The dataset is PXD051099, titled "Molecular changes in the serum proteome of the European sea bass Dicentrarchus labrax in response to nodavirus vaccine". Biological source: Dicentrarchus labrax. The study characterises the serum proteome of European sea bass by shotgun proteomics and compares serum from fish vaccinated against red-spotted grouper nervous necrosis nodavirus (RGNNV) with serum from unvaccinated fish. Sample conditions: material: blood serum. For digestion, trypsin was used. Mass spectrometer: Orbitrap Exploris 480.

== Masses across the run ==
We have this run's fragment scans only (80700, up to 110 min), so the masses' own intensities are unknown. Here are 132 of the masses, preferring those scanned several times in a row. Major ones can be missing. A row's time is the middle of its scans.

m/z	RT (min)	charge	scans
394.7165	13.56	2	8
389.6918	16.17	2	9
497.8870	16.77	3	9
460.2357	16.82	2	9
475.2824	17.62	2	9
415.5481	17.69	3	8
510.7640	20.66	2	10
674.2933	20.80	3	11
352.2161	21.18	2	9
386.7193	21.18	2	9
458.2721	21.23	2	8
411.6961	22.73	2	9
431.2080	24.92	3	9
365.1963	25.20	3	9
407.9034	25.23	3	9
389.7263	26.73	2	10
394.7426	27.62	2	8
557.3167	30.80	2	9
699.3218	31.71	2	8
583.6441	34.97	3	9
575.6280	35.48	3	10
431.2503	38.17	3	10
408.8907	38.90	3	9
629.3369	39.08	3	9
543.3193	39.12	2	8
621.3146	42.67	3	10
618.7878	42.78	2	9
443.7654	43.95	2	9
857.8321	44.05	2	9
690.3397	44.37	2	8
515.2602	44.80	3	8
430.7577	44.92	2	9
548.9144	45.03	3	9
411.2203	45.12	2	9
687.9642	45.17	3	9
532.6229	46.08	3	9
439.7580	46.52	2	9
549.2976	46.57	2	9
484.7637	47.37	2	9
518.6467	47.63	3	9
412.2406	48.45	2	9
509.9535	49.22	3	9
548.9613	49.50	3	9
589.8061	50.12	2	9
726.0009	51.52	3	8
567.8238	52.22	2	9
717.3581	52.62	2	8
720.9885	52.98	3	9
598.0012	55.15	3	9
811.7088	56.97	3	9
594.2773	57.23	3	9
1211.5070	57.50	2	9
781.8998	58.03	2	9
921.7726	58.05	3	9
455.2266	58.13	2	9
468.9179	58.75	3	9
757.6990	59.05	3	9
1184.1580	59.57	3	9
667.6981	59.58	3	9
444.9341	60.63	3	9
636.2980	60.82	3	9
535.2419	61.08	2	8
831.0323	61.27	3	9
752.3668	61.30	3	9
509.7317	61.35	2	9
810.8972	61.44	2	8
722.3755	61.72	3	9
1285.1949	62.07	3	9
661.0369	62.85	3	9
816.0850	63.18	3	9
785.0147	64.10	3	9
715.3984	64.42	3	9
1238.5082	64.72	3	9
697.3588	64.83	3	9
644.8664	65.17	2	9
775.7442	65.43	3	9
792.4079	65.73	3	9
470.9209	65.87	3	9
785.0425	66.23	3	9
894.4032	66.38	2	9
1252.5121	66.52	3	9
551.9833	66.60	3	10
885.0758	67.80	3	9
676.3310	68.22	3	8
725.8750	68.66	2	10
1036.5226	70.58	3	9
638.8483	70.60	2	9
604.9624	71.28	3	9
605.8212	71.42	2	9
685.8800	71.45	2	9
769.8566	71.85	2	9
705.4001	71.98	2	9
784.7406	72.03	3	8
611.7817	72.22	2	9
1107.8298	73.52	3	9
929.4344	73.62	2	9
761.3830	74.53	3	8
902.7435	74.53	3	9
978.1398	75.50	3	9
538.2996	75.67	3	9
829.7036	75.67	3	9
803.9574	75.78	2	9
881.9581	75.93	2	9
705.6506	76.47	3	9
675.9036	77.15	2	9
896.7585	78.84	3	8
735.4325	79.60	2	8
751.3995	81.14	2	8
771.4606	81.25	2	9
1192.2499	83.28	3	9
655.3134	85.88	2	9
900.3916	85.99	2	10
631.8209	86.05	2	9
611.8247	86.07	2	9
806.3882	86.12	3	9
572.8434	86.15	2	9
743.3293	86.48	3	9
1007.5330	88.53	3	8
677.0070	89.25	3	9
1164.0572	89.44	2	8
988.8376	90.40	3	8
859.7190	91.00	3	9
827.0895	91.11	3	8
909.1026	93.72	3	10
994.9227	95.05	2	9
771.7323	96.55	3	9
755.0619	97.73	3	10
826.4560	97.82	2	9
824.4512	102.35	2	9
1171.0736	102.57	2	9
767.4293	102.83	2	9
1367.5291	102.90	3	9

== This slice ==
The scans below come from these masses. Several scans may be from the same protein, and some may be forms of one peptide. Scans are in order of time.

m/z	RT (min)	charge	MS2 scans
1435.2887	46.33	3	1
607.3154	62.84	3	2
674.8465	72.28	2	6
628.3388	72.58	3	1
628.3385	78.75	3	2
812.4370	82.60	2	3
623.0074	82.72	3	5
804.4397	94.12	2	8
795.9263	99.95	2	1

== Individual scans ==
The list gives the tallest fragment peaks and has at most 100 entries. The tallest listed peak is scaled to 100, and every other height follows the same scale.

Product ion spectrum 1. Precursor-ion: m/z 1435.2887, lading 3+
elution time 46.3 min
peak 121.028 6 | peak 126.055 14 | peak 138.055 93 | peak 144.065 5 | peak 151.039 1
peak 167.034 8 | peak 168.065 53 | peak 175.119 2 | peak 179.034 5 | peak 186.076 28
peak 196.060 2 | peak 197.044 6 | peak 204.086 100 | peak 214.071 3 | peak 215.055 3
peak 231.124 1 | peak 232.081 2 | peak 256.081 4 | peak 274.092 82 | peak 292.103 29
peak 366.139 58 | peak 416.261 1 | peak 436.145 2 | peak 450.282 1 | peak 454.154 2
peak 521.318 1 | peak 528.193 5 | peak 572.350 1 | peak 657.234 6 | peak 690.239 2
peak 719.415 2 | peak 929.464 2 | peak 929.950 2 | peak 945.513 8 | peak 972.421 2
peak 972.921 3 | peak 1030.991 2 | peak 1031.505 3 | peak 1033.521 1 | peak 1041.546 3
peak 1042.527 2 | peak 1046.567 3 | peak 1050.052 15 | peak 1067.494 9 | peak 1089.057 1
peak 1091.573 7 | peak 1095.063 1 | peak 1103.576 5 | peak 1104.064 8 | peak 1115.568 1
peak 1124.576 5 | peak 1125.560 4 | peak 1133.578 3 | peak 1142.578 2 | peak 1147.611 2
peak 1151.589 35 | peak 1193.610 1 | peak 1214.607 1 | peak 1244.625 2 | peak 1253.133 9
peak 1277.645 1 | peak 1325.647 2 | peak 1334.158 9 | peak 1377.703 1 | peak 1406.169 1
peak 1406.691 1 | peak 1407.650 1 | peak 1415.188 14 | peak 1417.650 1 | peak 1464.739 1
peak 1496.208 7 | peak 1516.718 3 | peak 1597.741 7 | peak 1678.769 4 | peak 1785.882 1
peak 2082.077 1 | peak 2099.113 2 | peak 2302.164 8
Putative peptide: IKHAAN[Glycan:HexNAc4Hex5NeuAc2]STETTPEFGVLQR, probability 90%
Matched peaks:
175.119	y1
416.261	y3
572.350	y5
719.415	y6
945.513	y8
1046.567	y9
1147.611	y10
1377.703	y12
1464.739	y13
929.464	y17++
450.282	b4
521.318	b5
138.055	ox HexNAc fragment
144.065	ox HexNAc fragment
168.065	ox HexNAc-2H2O
186.076	ox HexNAc-H2O
204.086	ox HexNAc
274.092	ox NeuAc-H2O
292.103	ox NeuAc
366.139	ox HexHexNAc
528.193	ox Hex2HexNAc
657.234	ox HexHexNAcNeuAc
1050.052	Y0++
1151.589	Y1++
1253.133	Y2++
1334.158	Y3++
1415.188	Y4++
1496.208	Y5++
2099.113	Y0
2302.164	Y1

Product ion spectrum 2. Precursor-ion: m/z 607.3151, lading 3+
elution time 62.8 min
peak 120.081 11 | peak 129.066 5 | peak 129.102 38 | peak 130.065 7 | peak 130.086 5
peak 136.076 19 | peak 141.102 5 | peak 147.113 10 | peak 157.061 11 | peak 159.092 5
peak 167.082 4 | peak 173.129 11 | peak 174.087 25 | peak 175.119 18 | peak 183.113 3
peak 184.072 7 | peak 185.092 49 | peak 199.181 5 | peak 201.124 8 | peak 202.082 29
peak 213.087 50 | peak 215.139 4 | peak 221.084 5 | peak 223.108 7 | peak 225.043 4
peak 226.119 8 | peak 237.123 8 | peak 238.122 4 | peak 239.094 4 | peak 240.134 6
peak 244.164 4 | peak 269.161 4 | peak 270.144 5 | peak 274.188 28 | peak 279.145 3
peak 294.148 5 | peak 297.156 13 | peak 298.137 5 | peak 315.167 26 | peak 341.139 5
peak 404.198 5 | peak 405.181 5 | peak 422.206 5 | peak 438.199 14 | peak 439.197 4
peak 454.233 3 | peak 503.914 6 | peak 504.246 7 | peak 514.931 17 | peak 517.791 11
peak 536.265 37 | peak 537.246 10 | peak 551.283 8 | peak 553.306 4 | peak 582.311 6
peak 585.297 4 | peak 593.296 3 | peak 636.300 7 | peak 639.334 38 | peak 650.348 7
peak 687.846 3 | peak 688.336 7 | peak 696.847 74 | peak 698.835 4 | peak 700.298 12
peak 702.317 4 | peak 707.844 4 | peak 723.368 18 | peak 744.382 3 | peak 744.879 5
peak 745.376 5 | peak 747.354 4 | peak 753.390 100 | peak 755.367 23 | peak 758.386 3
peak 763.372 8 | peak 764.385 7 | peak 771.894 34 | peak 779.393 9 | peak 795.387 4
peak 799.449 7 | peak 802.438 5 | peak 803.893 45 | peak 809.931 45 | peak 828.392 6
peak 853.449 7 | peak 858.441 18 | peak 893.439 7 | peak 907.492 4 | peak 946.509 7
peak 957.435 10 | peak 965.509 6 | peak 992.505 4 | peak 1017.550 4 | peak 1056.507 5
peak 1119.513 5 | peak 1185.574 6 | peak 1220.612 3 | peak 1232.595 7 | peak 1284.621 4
Putative peptide: NSLLDNEAFGLRSEVR, probability 99%
Matched peaks:
175.119	y1
274.188	y2
517.791	y9++
582.311	y10++
639.334	y11++
696.847	y12++
753.390	y13++
809.931	y14++
853.449	y15++
202.082	b2
315.167	b3
237.123	y4-NH3++
799.449	y7-NH3
946.509	y8-NH3
1017.550	y9-NH3
687.846	y12-H2O++
688.336	y12-NH3++
744.382	y13-H2O++
744.879	y13-NH3++
184.072	b2-H2O
297.156	b3-H2O
298.137	b3-NH3
174.087	a2
173.129	int. SL-CO
183.113	int. SL-H2O
201.124	int. SL
120.081	immonium F
745.376	y13-NH3++ isotope

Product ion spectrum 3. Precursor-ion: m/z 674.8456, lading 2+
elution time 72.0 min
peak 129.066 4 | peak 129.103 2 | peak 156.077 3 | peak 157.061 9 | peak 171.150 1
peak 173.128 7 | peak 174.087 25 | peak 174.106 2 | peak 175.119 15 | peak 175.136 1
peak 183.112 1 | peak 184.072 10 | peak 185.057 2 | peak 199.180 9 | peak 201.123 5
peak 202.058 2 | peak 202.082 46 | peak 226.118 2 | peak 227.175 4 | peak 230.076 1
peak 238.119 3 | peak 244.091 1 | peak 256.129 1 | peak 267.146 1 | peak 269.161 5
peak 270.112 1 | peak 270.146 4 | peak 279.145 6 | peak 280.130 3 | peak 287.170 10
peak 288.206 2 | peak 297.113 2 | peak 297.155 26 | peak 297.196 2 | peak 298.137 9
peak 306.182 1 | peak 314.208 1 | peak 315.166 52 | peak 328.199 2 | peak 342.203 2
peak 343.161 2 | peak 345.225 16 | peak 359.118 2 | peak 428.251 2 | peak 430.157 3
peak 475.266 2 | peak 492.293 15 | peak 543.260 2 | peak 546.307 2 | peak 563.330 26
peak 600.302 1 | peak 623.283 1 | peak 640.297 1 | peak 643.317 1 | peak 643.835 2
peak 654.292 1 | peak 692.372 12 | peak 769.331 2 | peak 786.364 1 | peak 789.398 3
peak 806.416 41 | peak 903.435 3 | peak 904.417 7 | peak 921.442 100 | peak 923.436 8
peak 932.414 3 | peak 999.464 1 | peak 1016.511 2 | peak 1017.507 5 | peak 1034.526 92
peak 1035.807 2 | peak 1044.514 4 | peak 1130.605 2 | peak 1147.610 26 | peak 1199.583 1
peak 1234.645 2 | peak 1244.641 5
Against scan 2, this peptide measures about 471.25 Da lighter. Shared peaks include that scan's b2, b3 and y1.
Putative peptide: NSLLDNEAFGLR, probability 99%
Matched peaks:
175.119	y1
288.206	y2
345.225	y3
492.293	y4
563.330	y5
692.372	y6
806.416	y7
921.442	y8
1034.526	y9
1147.610	y10
1234.645	y11
202.082	b2
315.166	b3
428.251	b4
786.364	b7
328.199	y3-NH3
475.266	y4-NH3
546.307	y5-NH3
903.435	y8-H2O
904.417	y8-NH3
1016.511	y9-H2O
1017.507	y9-NH3
184.072	b2-H2O
185.057	b2-NH3
297.155	b3-H2O
298.137	b3-NH3
640.297	b6-NH3
769.331	b7-NH3
174.087	a2
287.170	a3
173.128	int. SL-CO
183.112	int. SL-H2O
199.180	int. LL-CO
201.123	int. SL
227.175	int. LL
230.076	int. DN
244.091	int. NE
314.208	int. SLL
342.203	int. LLD
343.161	int. LDN
359.118	int. DNE
430.157	int. DNEA

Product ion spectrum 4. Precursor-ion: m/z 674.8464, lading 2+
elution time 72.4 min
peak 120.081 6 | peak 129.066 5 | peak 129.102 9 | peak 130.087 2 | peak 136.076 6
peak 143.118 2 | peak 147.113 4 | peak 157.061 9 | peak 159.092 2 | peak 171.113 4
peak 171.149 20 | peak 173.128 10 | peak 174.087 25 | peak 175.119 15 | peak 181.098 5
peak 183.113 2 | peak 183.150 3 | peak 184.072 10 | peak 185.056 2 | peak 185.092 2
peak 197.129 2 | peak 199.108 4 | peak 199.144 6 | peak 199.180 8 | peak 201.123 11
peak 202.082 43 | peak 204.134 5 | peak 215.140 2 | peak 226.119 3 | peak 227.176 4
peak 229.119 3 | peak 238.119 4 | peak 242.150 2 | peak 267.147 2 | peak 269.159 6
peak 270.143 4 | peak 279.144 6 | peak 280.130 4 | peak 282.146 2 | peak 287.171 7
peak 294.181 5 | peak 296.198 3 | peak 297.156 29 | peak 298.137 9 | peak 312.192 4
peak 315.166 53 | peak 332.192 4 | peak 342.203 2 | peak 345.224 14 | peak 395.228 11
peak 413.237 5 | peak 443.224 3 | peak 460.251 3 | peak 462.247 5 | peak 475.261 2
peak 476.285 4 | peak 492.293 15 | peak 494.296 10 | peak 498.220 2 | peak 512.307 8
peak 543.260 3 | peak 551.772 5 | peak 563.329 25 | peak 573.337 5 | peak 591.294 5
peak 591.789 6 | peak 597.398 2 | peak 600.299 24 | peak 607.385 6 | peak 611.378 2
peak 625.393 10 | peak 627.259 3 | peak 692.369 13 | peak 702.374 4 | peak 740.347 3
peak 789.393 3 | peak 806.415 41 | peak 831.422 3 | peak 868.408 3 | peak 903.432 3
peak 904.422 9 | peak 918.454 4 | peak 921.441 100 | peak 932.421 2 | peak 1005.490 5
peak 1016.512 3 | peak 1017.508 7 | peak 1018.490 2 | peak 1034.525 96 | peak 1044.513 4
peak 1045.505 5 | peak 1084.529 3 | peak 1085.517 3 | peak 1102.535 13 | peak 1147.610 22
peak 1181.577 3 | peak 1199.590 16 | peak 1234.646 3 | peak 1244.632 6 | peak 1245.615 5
The same precursor as scan 3 and at about the same time. Shared peaks include that scan's y4, y5, y6, y7, y8, y9, y10 and y11.
Putative peptide: NSLLDNEAFGLR, probability 99%
Matched peaks:
175.119	y1
345.224	y3
492.293	y4
563.329	y5
692.369	y6
806.415	y7
921.441	y8
1034.525	y9
1147.610	y10
1234.646	y11
202.082	b2
315.166	b3
789.393	y7-NH3
903.432	y8-H2O
904.422	y8-NH3
1016.512	y9-H2O
1017.508	y9-NH3
184.072	b2-H2O
185.056	b2-NH3
297.156	b3-H2O
298.137	b3-NH3
174.087	a2
287.171	a3
143.118	int. GL-CO
171.113	int. GL
173.128	int. SL-CO
183.113	int. SL-H2O
199.180	int. LL-CO
201.123	int. SL
227.176	int. LL
229.119	int. LD
342.203	int. LLD
120.081	immonium F
Probable co-eluting peptide: VVPTLTVLPPSSEELQQGK (3+), giving y1 147.113, b2 199.144, y2 204.134, b3 296.198, y3 332.192, y4 460.251, y5 573.337, b6 611.378, y6 702.374, y7 831.422, y8 918.454, y9 1005.490, y10 1102.535, y11 1199.590

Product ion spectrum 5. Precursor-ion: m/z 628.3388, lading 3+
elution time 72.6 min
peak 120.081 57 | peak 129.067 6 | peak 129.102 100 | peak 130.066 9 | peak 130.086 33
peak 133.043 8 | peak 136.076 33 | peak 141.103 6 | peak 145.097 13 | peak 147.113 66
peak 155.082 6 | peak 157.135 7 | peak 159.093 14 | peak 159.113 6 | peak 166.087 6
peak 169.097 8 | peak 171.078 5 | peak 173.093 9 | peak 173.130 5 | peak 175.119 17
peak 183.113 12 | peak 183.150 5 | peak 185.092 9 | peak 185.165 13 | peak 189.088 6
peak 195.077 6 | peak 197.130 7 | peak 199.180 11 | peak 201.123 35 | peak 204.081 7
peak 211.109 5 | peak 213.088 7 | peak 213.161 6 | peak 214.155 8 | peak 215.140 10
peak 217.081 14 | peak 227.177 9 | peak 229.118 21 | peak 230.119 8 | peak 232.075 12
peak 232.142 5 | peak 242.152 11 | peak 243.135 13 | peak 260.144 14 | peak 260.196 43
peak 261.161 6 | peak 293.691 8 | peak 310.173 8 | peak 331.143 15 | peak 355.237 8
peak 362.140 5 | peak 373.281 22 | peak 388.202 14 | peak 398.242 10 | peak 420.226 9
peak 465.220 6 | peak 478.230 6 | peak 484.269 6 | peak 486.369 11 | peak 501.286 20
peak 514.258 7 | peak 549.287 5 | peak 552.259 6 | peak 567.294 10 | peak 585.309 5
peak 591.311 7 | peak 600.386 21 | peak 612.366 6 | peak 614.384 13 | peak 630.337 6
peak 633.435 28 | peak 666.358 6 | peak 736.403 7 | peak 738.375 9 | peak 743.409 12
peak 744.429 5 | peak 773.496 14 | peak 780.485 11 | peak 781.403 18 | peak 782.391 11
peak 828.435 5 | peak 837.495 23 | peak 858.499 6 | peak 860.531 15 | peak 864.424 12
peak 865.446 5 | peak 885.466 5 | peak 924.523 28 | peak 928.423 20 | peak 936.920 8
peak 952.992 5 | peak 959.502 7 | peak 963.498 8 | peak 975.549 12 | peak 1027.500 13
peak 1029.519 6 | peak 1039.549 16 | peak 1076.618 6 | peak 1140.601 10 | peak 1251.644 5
Putative peptide: MKQLLETDSGM[Oxidation]FLILK, probability 99%
Matched peaks:
147.113	y1
260.196	y2
373.281	y3
486.369	y4
633.435	y5
837.495	y7
924.523	y8
1039.549	y9
1140.601	y10
260.144	b2
388.202	b3
501.286	b4
743.409	b6
959.502	b8
129.102	y1-H2O
130.086	y1-NH3
773.496	y7-CH4SO
860.531	y8-CH4SO
975.549	y9-CH4SO
1251.644	y11-H2O
355.237	int. QLL
465.220	int. GM[Oxidation]FL
120.081	immonium F

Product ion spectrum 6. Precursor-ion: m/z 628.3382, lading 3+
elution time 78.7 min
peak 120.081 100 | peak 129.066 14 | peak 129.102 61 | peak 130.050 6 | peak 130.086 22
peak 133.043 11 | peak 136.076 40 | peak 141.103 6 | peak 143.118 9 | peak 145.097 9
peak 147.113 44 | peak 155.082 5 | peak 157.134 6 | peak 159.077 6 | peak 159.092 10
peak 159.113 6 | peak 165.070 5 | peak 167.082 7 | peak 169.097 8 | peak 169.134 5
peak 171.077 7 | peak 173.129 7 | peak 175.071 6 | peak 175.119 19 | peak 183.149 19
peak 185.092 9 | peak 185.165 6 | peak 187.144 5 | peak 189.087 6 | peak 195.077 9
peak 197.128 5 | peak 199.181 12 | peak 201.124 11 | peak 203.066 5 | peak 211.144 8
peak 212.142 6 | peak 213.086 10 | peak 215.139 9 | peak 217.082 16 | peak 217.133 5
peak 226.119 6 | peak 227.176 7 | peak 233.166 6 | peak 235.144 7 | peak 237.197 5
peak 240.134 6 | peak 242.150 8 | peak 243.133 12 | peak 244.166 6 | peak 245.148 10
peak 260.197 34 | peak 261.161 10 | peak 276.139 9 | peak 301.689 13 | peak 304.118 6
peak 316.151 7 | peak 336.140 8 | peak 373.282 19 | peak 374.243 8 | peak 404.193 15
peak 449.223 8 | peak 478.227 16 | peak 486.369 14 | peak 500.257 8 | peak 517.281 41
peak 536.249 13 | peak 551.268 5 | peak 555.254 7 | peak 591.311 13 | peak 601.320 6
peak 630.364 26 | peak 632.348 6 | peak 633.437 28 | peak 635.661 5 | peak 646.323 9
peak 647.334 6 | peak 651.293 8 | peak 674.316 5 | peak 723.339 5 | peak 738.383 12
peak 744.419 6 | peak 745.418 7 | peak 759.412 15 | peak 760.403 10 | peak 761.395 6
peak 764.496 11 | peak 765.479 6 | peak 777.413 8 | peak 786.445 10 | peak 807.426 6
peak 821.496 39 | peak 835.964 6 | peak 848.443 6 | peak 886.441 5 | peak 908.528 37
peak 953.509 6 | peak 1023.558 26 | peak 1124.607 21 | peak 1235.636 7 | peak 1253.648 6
Same precursor as scan 5, but 6 min later. A modification may sit on another residue here, which would move the fragments between the two sites. The peaks in common include that scan's y1, y2, y3, y4 and y5.
Putative peptide: M[Oxidation]KQLLETDSGMFLILK, probability 99%
Matched peaks:
147.113	y1
260.197	y2
373.282	y3
187.144	y3++
486.369	y4
633.437	y5
821.496	y7
908.528	y8
1023.558	y9
1124.607	y10
1253.648	y11
276.139	b2
404.193	b3
517.281	b4
630.364	b5
759.412	b6
129.102	y1-H2O
130.086	y1-NH3
1235.636	y11-H2O
212.142	b2-CH4SO
500.257	b4-NH3
551.268	b10-H2O++
175.071	int. DS-CO
189.087	int. TD-CO
199.181	int. LL-CO
203.066	int. DS
215.139	int. LE-CO
217.082	int. TD
227.176	int. LL
233.166	int. FL-CO
242.150	int. QL
243.133	int. LE
261.161	int. FL
336.140	int. GMF
374.243	int. FLI
449.223	int. GMFL
120.081	immonium F

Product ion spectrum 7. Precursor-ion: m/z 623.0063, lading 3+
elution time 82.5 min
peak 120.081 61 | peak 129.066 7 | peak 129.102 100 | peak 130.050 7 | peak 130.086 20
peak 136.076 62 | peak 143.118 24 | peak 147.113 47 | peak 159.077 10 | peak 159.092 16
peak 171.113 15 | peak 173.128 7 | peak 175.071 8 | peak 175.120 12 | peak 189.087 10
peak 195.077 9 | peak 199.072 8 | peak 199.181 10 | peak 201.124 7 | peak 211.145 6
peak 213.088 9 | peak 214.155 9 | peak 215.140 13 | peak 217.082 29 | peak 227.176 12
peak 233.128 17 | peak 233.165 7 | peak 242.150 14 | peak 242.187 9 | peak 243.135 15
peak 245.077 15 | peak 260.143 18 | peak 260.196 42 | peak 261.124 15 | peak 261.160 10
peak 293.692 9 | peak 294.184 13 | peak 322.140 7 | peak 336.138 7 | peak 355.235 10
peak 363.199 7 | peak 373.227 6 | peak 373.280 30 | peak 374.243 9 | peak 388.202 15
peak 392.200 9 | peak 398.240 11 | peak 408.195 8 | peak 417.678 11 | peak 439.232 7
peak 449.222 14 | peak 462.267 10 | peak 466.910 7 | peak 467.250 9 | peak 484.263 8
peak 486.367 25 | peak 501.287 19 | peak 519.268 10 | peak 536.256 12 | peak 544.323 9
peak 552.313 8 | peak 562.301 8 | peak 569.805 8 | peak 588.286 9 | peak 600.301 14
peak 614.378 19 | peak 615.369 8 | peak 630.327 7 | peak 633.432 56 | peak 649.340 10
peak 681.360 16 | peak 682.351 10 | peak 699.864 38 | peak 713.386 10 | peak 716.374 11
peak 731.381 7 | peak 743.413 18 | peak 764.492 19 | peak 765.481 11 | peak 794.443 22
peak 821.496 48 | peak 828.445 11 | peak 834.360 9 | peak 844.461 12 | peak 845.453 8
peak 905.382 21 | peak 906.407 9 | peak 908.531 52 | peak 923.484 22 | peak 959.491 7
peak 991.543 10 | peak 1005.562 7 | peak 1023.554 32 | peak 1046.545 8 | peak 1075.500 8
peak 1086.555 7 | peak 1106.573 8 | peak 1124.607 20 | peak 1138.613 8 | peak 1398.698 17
Against scan 6, the neutral mass is about 16.00 Da lighter. Recurring here: that scan's y2, y3, y4, y5, y7, y8, y9 and y10. Shifted by that mass: that scan's b2 to 260.143, b3 to 388.202, b4 to 501.287, b5 to 614.378, b6 to 743.413.
Putative peptide: MKQLLETDSGMFLILK, probability 99%
Matched peaks:
147.113	y1
260.196	y2
373.280	y3
486.367	y4
633.432	y5
821.496	y7
908.531	y8
1023.554	y9
1124.607	y10
260.143	b2
388.202	b3
501.287	b4
614.378	b5
743.413	b6
844.461	b7
959.491	b8
129.102	y1-H2O
130.086	y1-NH3
242.187	y2-H2O
484.263	b4-NH3
363.199	b6-H2O++
336.138	int. GMF
355.235	int. QLL
374.243	int. FLI
392.200	int. MFL
449.222	int. GMFL
120.081	immonium F

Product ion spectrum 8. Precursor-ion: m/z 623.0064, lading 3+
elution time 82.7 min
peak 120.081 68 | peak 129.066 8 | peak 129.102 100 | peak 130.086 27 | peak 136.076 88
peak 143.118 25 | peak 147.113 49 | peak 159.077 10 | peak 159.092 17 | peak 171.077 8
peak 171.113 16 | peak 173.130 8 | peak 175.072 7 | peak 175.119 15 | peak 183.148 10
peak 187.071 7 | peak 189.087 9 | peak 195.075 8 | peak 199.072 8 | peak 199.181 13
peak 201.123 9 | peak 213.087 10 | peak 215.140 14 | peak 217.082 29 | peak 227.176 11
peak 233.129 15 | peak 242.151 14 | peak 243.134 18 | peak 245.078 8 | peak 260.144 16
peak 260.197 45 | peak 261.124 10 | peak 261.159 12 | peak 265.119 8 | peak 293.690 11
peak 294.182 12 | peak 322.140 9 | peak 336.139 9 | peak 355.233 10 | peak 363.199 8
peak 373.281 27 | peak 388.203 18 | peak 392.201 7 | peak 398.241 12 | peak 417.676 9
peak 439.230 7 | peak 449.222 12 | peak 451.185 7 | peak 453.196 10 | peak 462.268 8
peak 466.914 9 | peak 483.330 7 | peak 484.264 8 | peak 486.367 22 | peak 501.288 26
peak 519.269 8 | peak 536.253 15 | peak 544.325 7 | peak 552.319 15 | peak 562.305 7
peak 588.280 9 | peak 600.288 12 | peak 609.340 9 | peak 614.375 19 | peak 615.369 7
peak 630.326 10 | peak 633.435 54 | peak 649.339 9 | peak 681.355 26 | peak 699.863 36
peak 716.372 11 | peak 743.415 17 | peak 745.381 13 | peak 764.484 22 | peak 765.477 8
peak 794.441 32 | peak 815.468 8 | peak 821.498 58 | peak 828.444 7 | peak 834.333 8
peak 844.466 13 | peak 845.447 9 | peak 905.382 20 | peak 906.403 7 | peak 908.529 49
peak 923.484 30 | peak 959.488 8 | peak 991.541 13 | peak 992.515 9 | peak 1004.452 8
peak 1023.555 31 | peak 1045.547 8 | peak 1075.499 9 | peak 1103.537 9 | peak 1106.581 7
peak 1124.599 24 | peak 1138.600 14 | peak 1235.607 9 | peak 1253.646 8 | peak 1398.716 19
Same precursor as scan 7 and at about the same time. Recurring here: scan 7's y2, y3, y4, y5, y7, y8, y9 and y10.
Putative peptide: MKQLLETDSGMFLILK, probability 99%
Matched peaks:
147.113	y1
260.197	y2
373.281	y3
486.367	y4
633.435	y5
764.484	y6
821.498	y7
908.529	y8
1023.555	y9
1124.599	y10
1253.646	y11
260.144	b2
388.203	b3
501.288	b4
614.375	b5
743.415	b6
844.466	b7
959.488	b8
1103.537	b10
129.102	y1-H2O
130.086	y1-NH3
1106.581	y10-H2O
484.264	b4-NH3
363.199	b6-H2O++
336.139	int. GMF
355.233	int. QLL
392.201	int. MFL
449.222	int. GMFL
483.330	int. KQLL
120.081	immonium F

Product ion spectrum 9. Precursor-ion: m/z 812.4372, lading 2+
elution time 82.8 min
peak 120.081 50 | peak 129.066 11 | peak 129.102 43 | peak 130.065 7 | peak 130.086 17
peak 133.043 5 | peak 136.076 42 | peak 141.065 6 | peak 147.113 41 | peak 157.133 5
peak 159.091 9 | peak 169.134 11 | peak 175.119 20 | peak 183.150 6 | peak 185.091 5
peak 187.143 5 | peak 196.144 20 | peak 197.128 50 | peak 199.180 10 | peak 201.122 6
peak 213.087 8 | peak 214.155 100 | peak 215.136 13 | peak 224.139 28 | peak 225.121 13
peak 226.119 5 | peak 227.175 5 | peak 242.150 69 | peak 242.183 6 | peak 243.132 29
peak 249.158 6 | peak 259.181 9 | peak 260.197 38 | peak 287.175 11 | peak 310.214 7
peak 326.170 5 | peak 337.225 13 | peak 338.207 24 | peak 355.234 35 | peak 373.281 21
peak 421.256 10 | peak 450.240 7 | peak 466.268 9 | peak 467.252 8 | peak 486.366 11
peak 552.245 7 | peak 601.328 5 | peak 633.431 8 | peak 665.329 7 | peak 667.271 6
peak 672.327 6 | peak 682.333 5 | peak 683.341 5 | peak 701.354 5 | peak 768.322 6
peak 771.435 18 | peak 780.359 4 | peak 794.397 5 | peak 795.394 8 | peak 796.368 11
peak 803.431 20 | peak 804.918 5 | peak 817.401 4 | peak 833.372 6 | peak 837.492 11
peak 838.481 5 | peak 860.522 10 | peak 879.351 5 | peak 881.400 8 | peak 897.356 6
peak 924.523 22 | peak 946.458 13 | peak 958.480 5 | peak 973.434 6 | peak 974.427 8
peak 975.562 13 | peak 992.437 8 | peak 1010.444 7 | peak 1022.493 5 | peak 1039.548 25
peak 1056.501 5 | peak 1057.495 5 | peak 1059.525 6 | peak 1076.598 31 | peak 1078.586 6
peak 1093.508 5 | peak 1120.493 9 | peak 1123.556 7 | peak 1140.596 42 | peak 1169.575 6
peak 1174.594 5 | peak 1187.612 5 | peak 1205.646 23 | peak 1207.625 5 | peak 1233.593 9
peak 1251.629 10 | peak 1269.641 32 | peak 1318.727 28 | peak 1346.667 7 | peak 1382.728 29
Against scan 6, this peptide measures about 259.13 Da lighter. The peaks in common include scan 6's y1, y2, y3, y4 and y5.
Putative peptide: QLLETDSGM[Oxidation]FLILK, probability 99%
Matched peaks:
147.113	y1
260.197	y2
373.281	y3
486.366	y4
633.431	y5
837.492	y7
924.523	y8
1039.548	y9
1140.596	y10
1269.641	y11
1382.728	y12
242.150	b2
355.234	b3
129.102	y1-H2O
130.086	y1-NH3
860.522	y8-CH4SO
1076.598	y10-CH4SO
1205.646	y11-CH4SO
1251.629	y11-H2O
1318.727	y12-CH4SO
224.139	b2-H2O
225.121	b2-NH3
337.225	b3-H2O
338.207	b3-NH3
466.268	b4-H2O
467.252	b4-NH3
973.434	b9-H2O
1120.493	b10-H2O
1233.593	b11-H2O
1346.667	b12-H2O
214.155	a2
803.431	precursor-H2O++
199.180	int. LL-CO
227.175	int. LL
243.132	int. LE
120.081	immonium F

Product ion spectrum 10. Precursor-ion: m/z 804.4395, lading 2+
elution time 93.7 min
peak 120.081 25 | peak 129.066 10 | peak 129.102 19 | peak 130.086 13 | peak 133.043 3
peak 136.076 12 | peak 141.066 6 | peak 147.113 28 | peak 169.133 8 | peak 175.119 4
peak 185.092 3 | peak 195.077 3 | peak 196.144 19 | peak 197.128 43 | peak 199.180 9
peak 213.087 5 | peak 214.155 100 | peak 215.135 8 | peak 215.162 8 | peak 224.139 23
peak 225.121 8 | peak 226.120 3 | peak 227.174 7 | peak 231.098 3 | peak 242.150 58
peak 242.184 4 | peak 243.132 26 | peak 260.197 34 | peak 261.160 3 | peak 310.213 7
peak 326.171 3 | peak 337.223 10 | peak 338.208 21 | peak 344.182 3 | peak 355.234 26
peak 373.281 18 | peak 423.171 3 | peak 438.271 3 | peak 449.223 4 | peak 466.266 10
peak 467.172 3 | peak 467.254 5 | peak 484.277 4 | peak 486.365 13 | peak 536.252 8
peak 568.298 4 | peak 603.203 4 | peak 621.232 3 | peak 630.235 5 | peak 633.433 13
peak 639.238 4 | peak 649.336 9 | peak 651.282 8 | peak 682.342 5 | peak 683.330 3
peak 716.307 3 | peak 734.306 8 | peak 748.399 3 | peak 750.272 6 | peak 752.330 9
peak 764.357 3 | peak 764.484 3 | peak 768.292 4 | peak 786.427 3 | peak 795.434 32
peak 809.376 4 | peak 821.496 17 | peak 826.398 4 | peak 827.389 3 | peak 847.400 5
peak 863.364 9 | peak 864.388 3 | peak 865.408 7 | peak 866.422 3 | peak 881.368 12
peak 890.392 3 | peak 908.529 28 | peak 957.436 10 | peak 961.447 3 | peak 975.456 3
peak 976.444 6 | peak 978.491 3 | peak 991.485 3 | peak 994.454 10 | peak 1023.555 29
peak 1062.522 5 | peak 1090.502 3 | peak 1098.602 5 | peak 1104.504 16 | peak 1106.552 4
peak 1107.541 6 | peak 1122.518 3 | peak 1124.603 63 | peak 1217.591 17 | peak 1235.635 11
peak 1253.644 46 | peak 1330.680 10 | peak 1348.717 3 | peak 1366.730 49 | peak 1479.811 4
Against scan 9, the neutral mass is about 16.00 Da lighter. Shared peaks include scan 9's b2, b3, y1, y2, y3, y4 and y5. Moved by the same mass: scan 9's y7 to 821.496, y8 to 908.529, y9 to 1023.555, y10 to 1124.603, y11 to 1253.644.
Putative peptide: QLLETDSGMFLILK, probability 99%
Matched peaks:
147.113	y1
260.197	y2
373.281	y3
486.365	y4
633.433	y5
821.496	y7
908.529	y8
1023.555	y9
1124.603	y10
1253.644	y11
1366.730	y12
1479.811	y13
242.150	b2
355.234	b3
484.277	b4
1122.518	b10
129.102	y1-H2O
130.086	y1-NH3
242.184	y2-H2O
1235.635	y11-H2O
1348.717	y12-H2O
224.139	b2-H2O
225.121	b2-NH3
337.223	b3-H2O
338.208	b3-NH3
466.266	b4-H2O
467.254	b4-NH3
568.298	b5-NH3
682.342	b6-H2O
683.330	b6-NH3
826.398	b8-H2O
957.436	b9-H2O
1104.504	b10-H2O
1217.591	b11-H2O
1330.680	b12-H2O
214.155	a2
795.434	precursor-H2O++
199.180	int. LL-CO
213.087	int. ET-H2O
227.174	int. LL
231.098	int. ET
243.132	int. LE
261.160	int. FL
326.171	int. LET-H2O
344.182	int. LET
423.171	int. SGMF
449.223	int. GMFL
120.081	immonium F

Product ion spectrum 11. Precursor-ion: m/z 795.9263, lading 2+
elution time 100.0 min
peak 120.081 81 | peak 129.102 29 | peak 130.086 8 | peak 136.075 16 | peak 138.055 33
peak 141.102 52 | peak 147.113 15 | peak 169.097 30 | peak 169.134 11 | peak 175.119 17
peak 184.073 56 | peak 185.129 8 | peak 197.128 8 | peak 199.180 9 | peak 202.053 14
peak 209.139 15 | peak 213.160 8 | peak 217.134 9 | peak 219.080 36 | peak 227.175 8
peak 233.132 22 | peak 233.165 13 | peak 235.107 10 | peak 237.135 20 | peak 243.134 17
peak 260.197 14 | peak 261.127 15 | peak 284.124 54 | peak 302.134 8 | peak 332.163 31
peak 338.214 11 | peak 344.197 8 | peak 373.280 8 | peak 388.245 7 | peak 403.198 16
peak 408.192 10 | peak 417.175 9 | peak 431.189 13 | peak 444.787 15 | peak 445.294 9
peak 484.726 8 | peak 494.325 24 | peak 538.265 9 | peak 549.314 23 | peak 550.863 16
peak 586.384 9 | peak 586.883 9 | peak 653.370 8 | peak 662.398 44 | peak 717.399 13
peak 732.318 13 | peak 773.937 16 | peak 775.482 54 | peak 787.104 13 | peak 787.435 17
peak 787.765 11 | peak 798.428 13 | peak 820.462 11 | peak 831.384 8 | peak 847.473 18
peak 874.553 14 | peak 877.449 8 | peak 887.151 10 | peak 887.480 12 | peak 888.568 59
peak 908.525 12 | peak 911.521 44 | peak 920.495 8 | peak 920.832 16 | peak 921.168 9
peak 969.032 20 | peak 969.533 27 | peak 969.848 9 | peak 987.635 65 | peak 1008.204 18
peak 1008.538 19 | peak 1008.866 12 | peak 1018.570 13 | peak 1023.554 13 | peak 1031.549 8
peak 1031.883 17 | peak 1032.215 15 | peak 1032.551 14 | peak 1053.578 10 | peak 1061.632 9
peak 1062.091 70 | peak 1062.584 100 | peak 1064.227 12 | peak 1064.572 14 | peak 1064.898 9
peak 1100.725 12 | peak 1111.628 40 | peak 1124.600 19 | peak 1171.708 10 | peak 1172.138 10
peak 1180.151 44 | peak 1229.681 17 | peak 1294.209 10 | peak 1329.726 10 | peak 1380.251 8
Against scan 10, this peptide measures about 17.03 Da lighter. The peaks in common include scan 10's y1, y2, y3, y8, y9 and y10.
Putative peptide: [Gln->pyro-Glu]-QLLETDSGMFLILK, probability 90%
Matched peaks:
147.113	y1
260.197	y2
373.280	y3
908.525	y8
1023.554	y9
1124.600	y10
129.102	y1-H2O
130.086	y1-NH3
197.128	a2
120.081	immonium F

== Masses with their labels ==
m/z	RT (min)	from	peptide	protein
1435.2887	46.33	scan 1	IKHAAN[Glycan:HexNAc4Hex5NeuAc2]STETTPEFGVLQR	si:ch211-14a17.10
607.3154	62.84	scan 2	NSLLDNEAFGLRSEVR	si:ch211-14a17.10
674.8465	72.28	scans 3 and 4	NSLLDNEAFGLR	si:ch211-14a17.10
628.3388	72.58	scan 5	MKQLLETDSGM[Oxidation]FLILK	si:ch211-14a17.10
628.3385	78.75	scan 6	M[Oxidation]KQLLETDSGMFLILK	si:ch211-14a17.10
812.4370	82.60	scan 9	QLLETDSGM[Oxidation]FLILK	si:ch211-14a17.10
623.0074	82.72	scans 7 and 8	MKQLLETDSGMFLILK	si:ch211-14a17.10
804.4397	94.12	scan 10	QLLETDSGMFLILK	si:ch211-14a17.10
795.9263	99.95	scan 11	[Gln->pyro-Glu]-QLLETDSGMFLILK	si:ch211-14a17.10

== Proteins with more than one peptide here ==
- Scans 1, 2, 3, 4, 5, 6, 7, 8, 9, 10 and 11: 5 peptides of B30.2/SPRY domain-containing protein (si:ch211-14a17.10, A0A8P4GA14). These scans cover residues 93-108, 136-151 and 166-184 of its 1580 residues.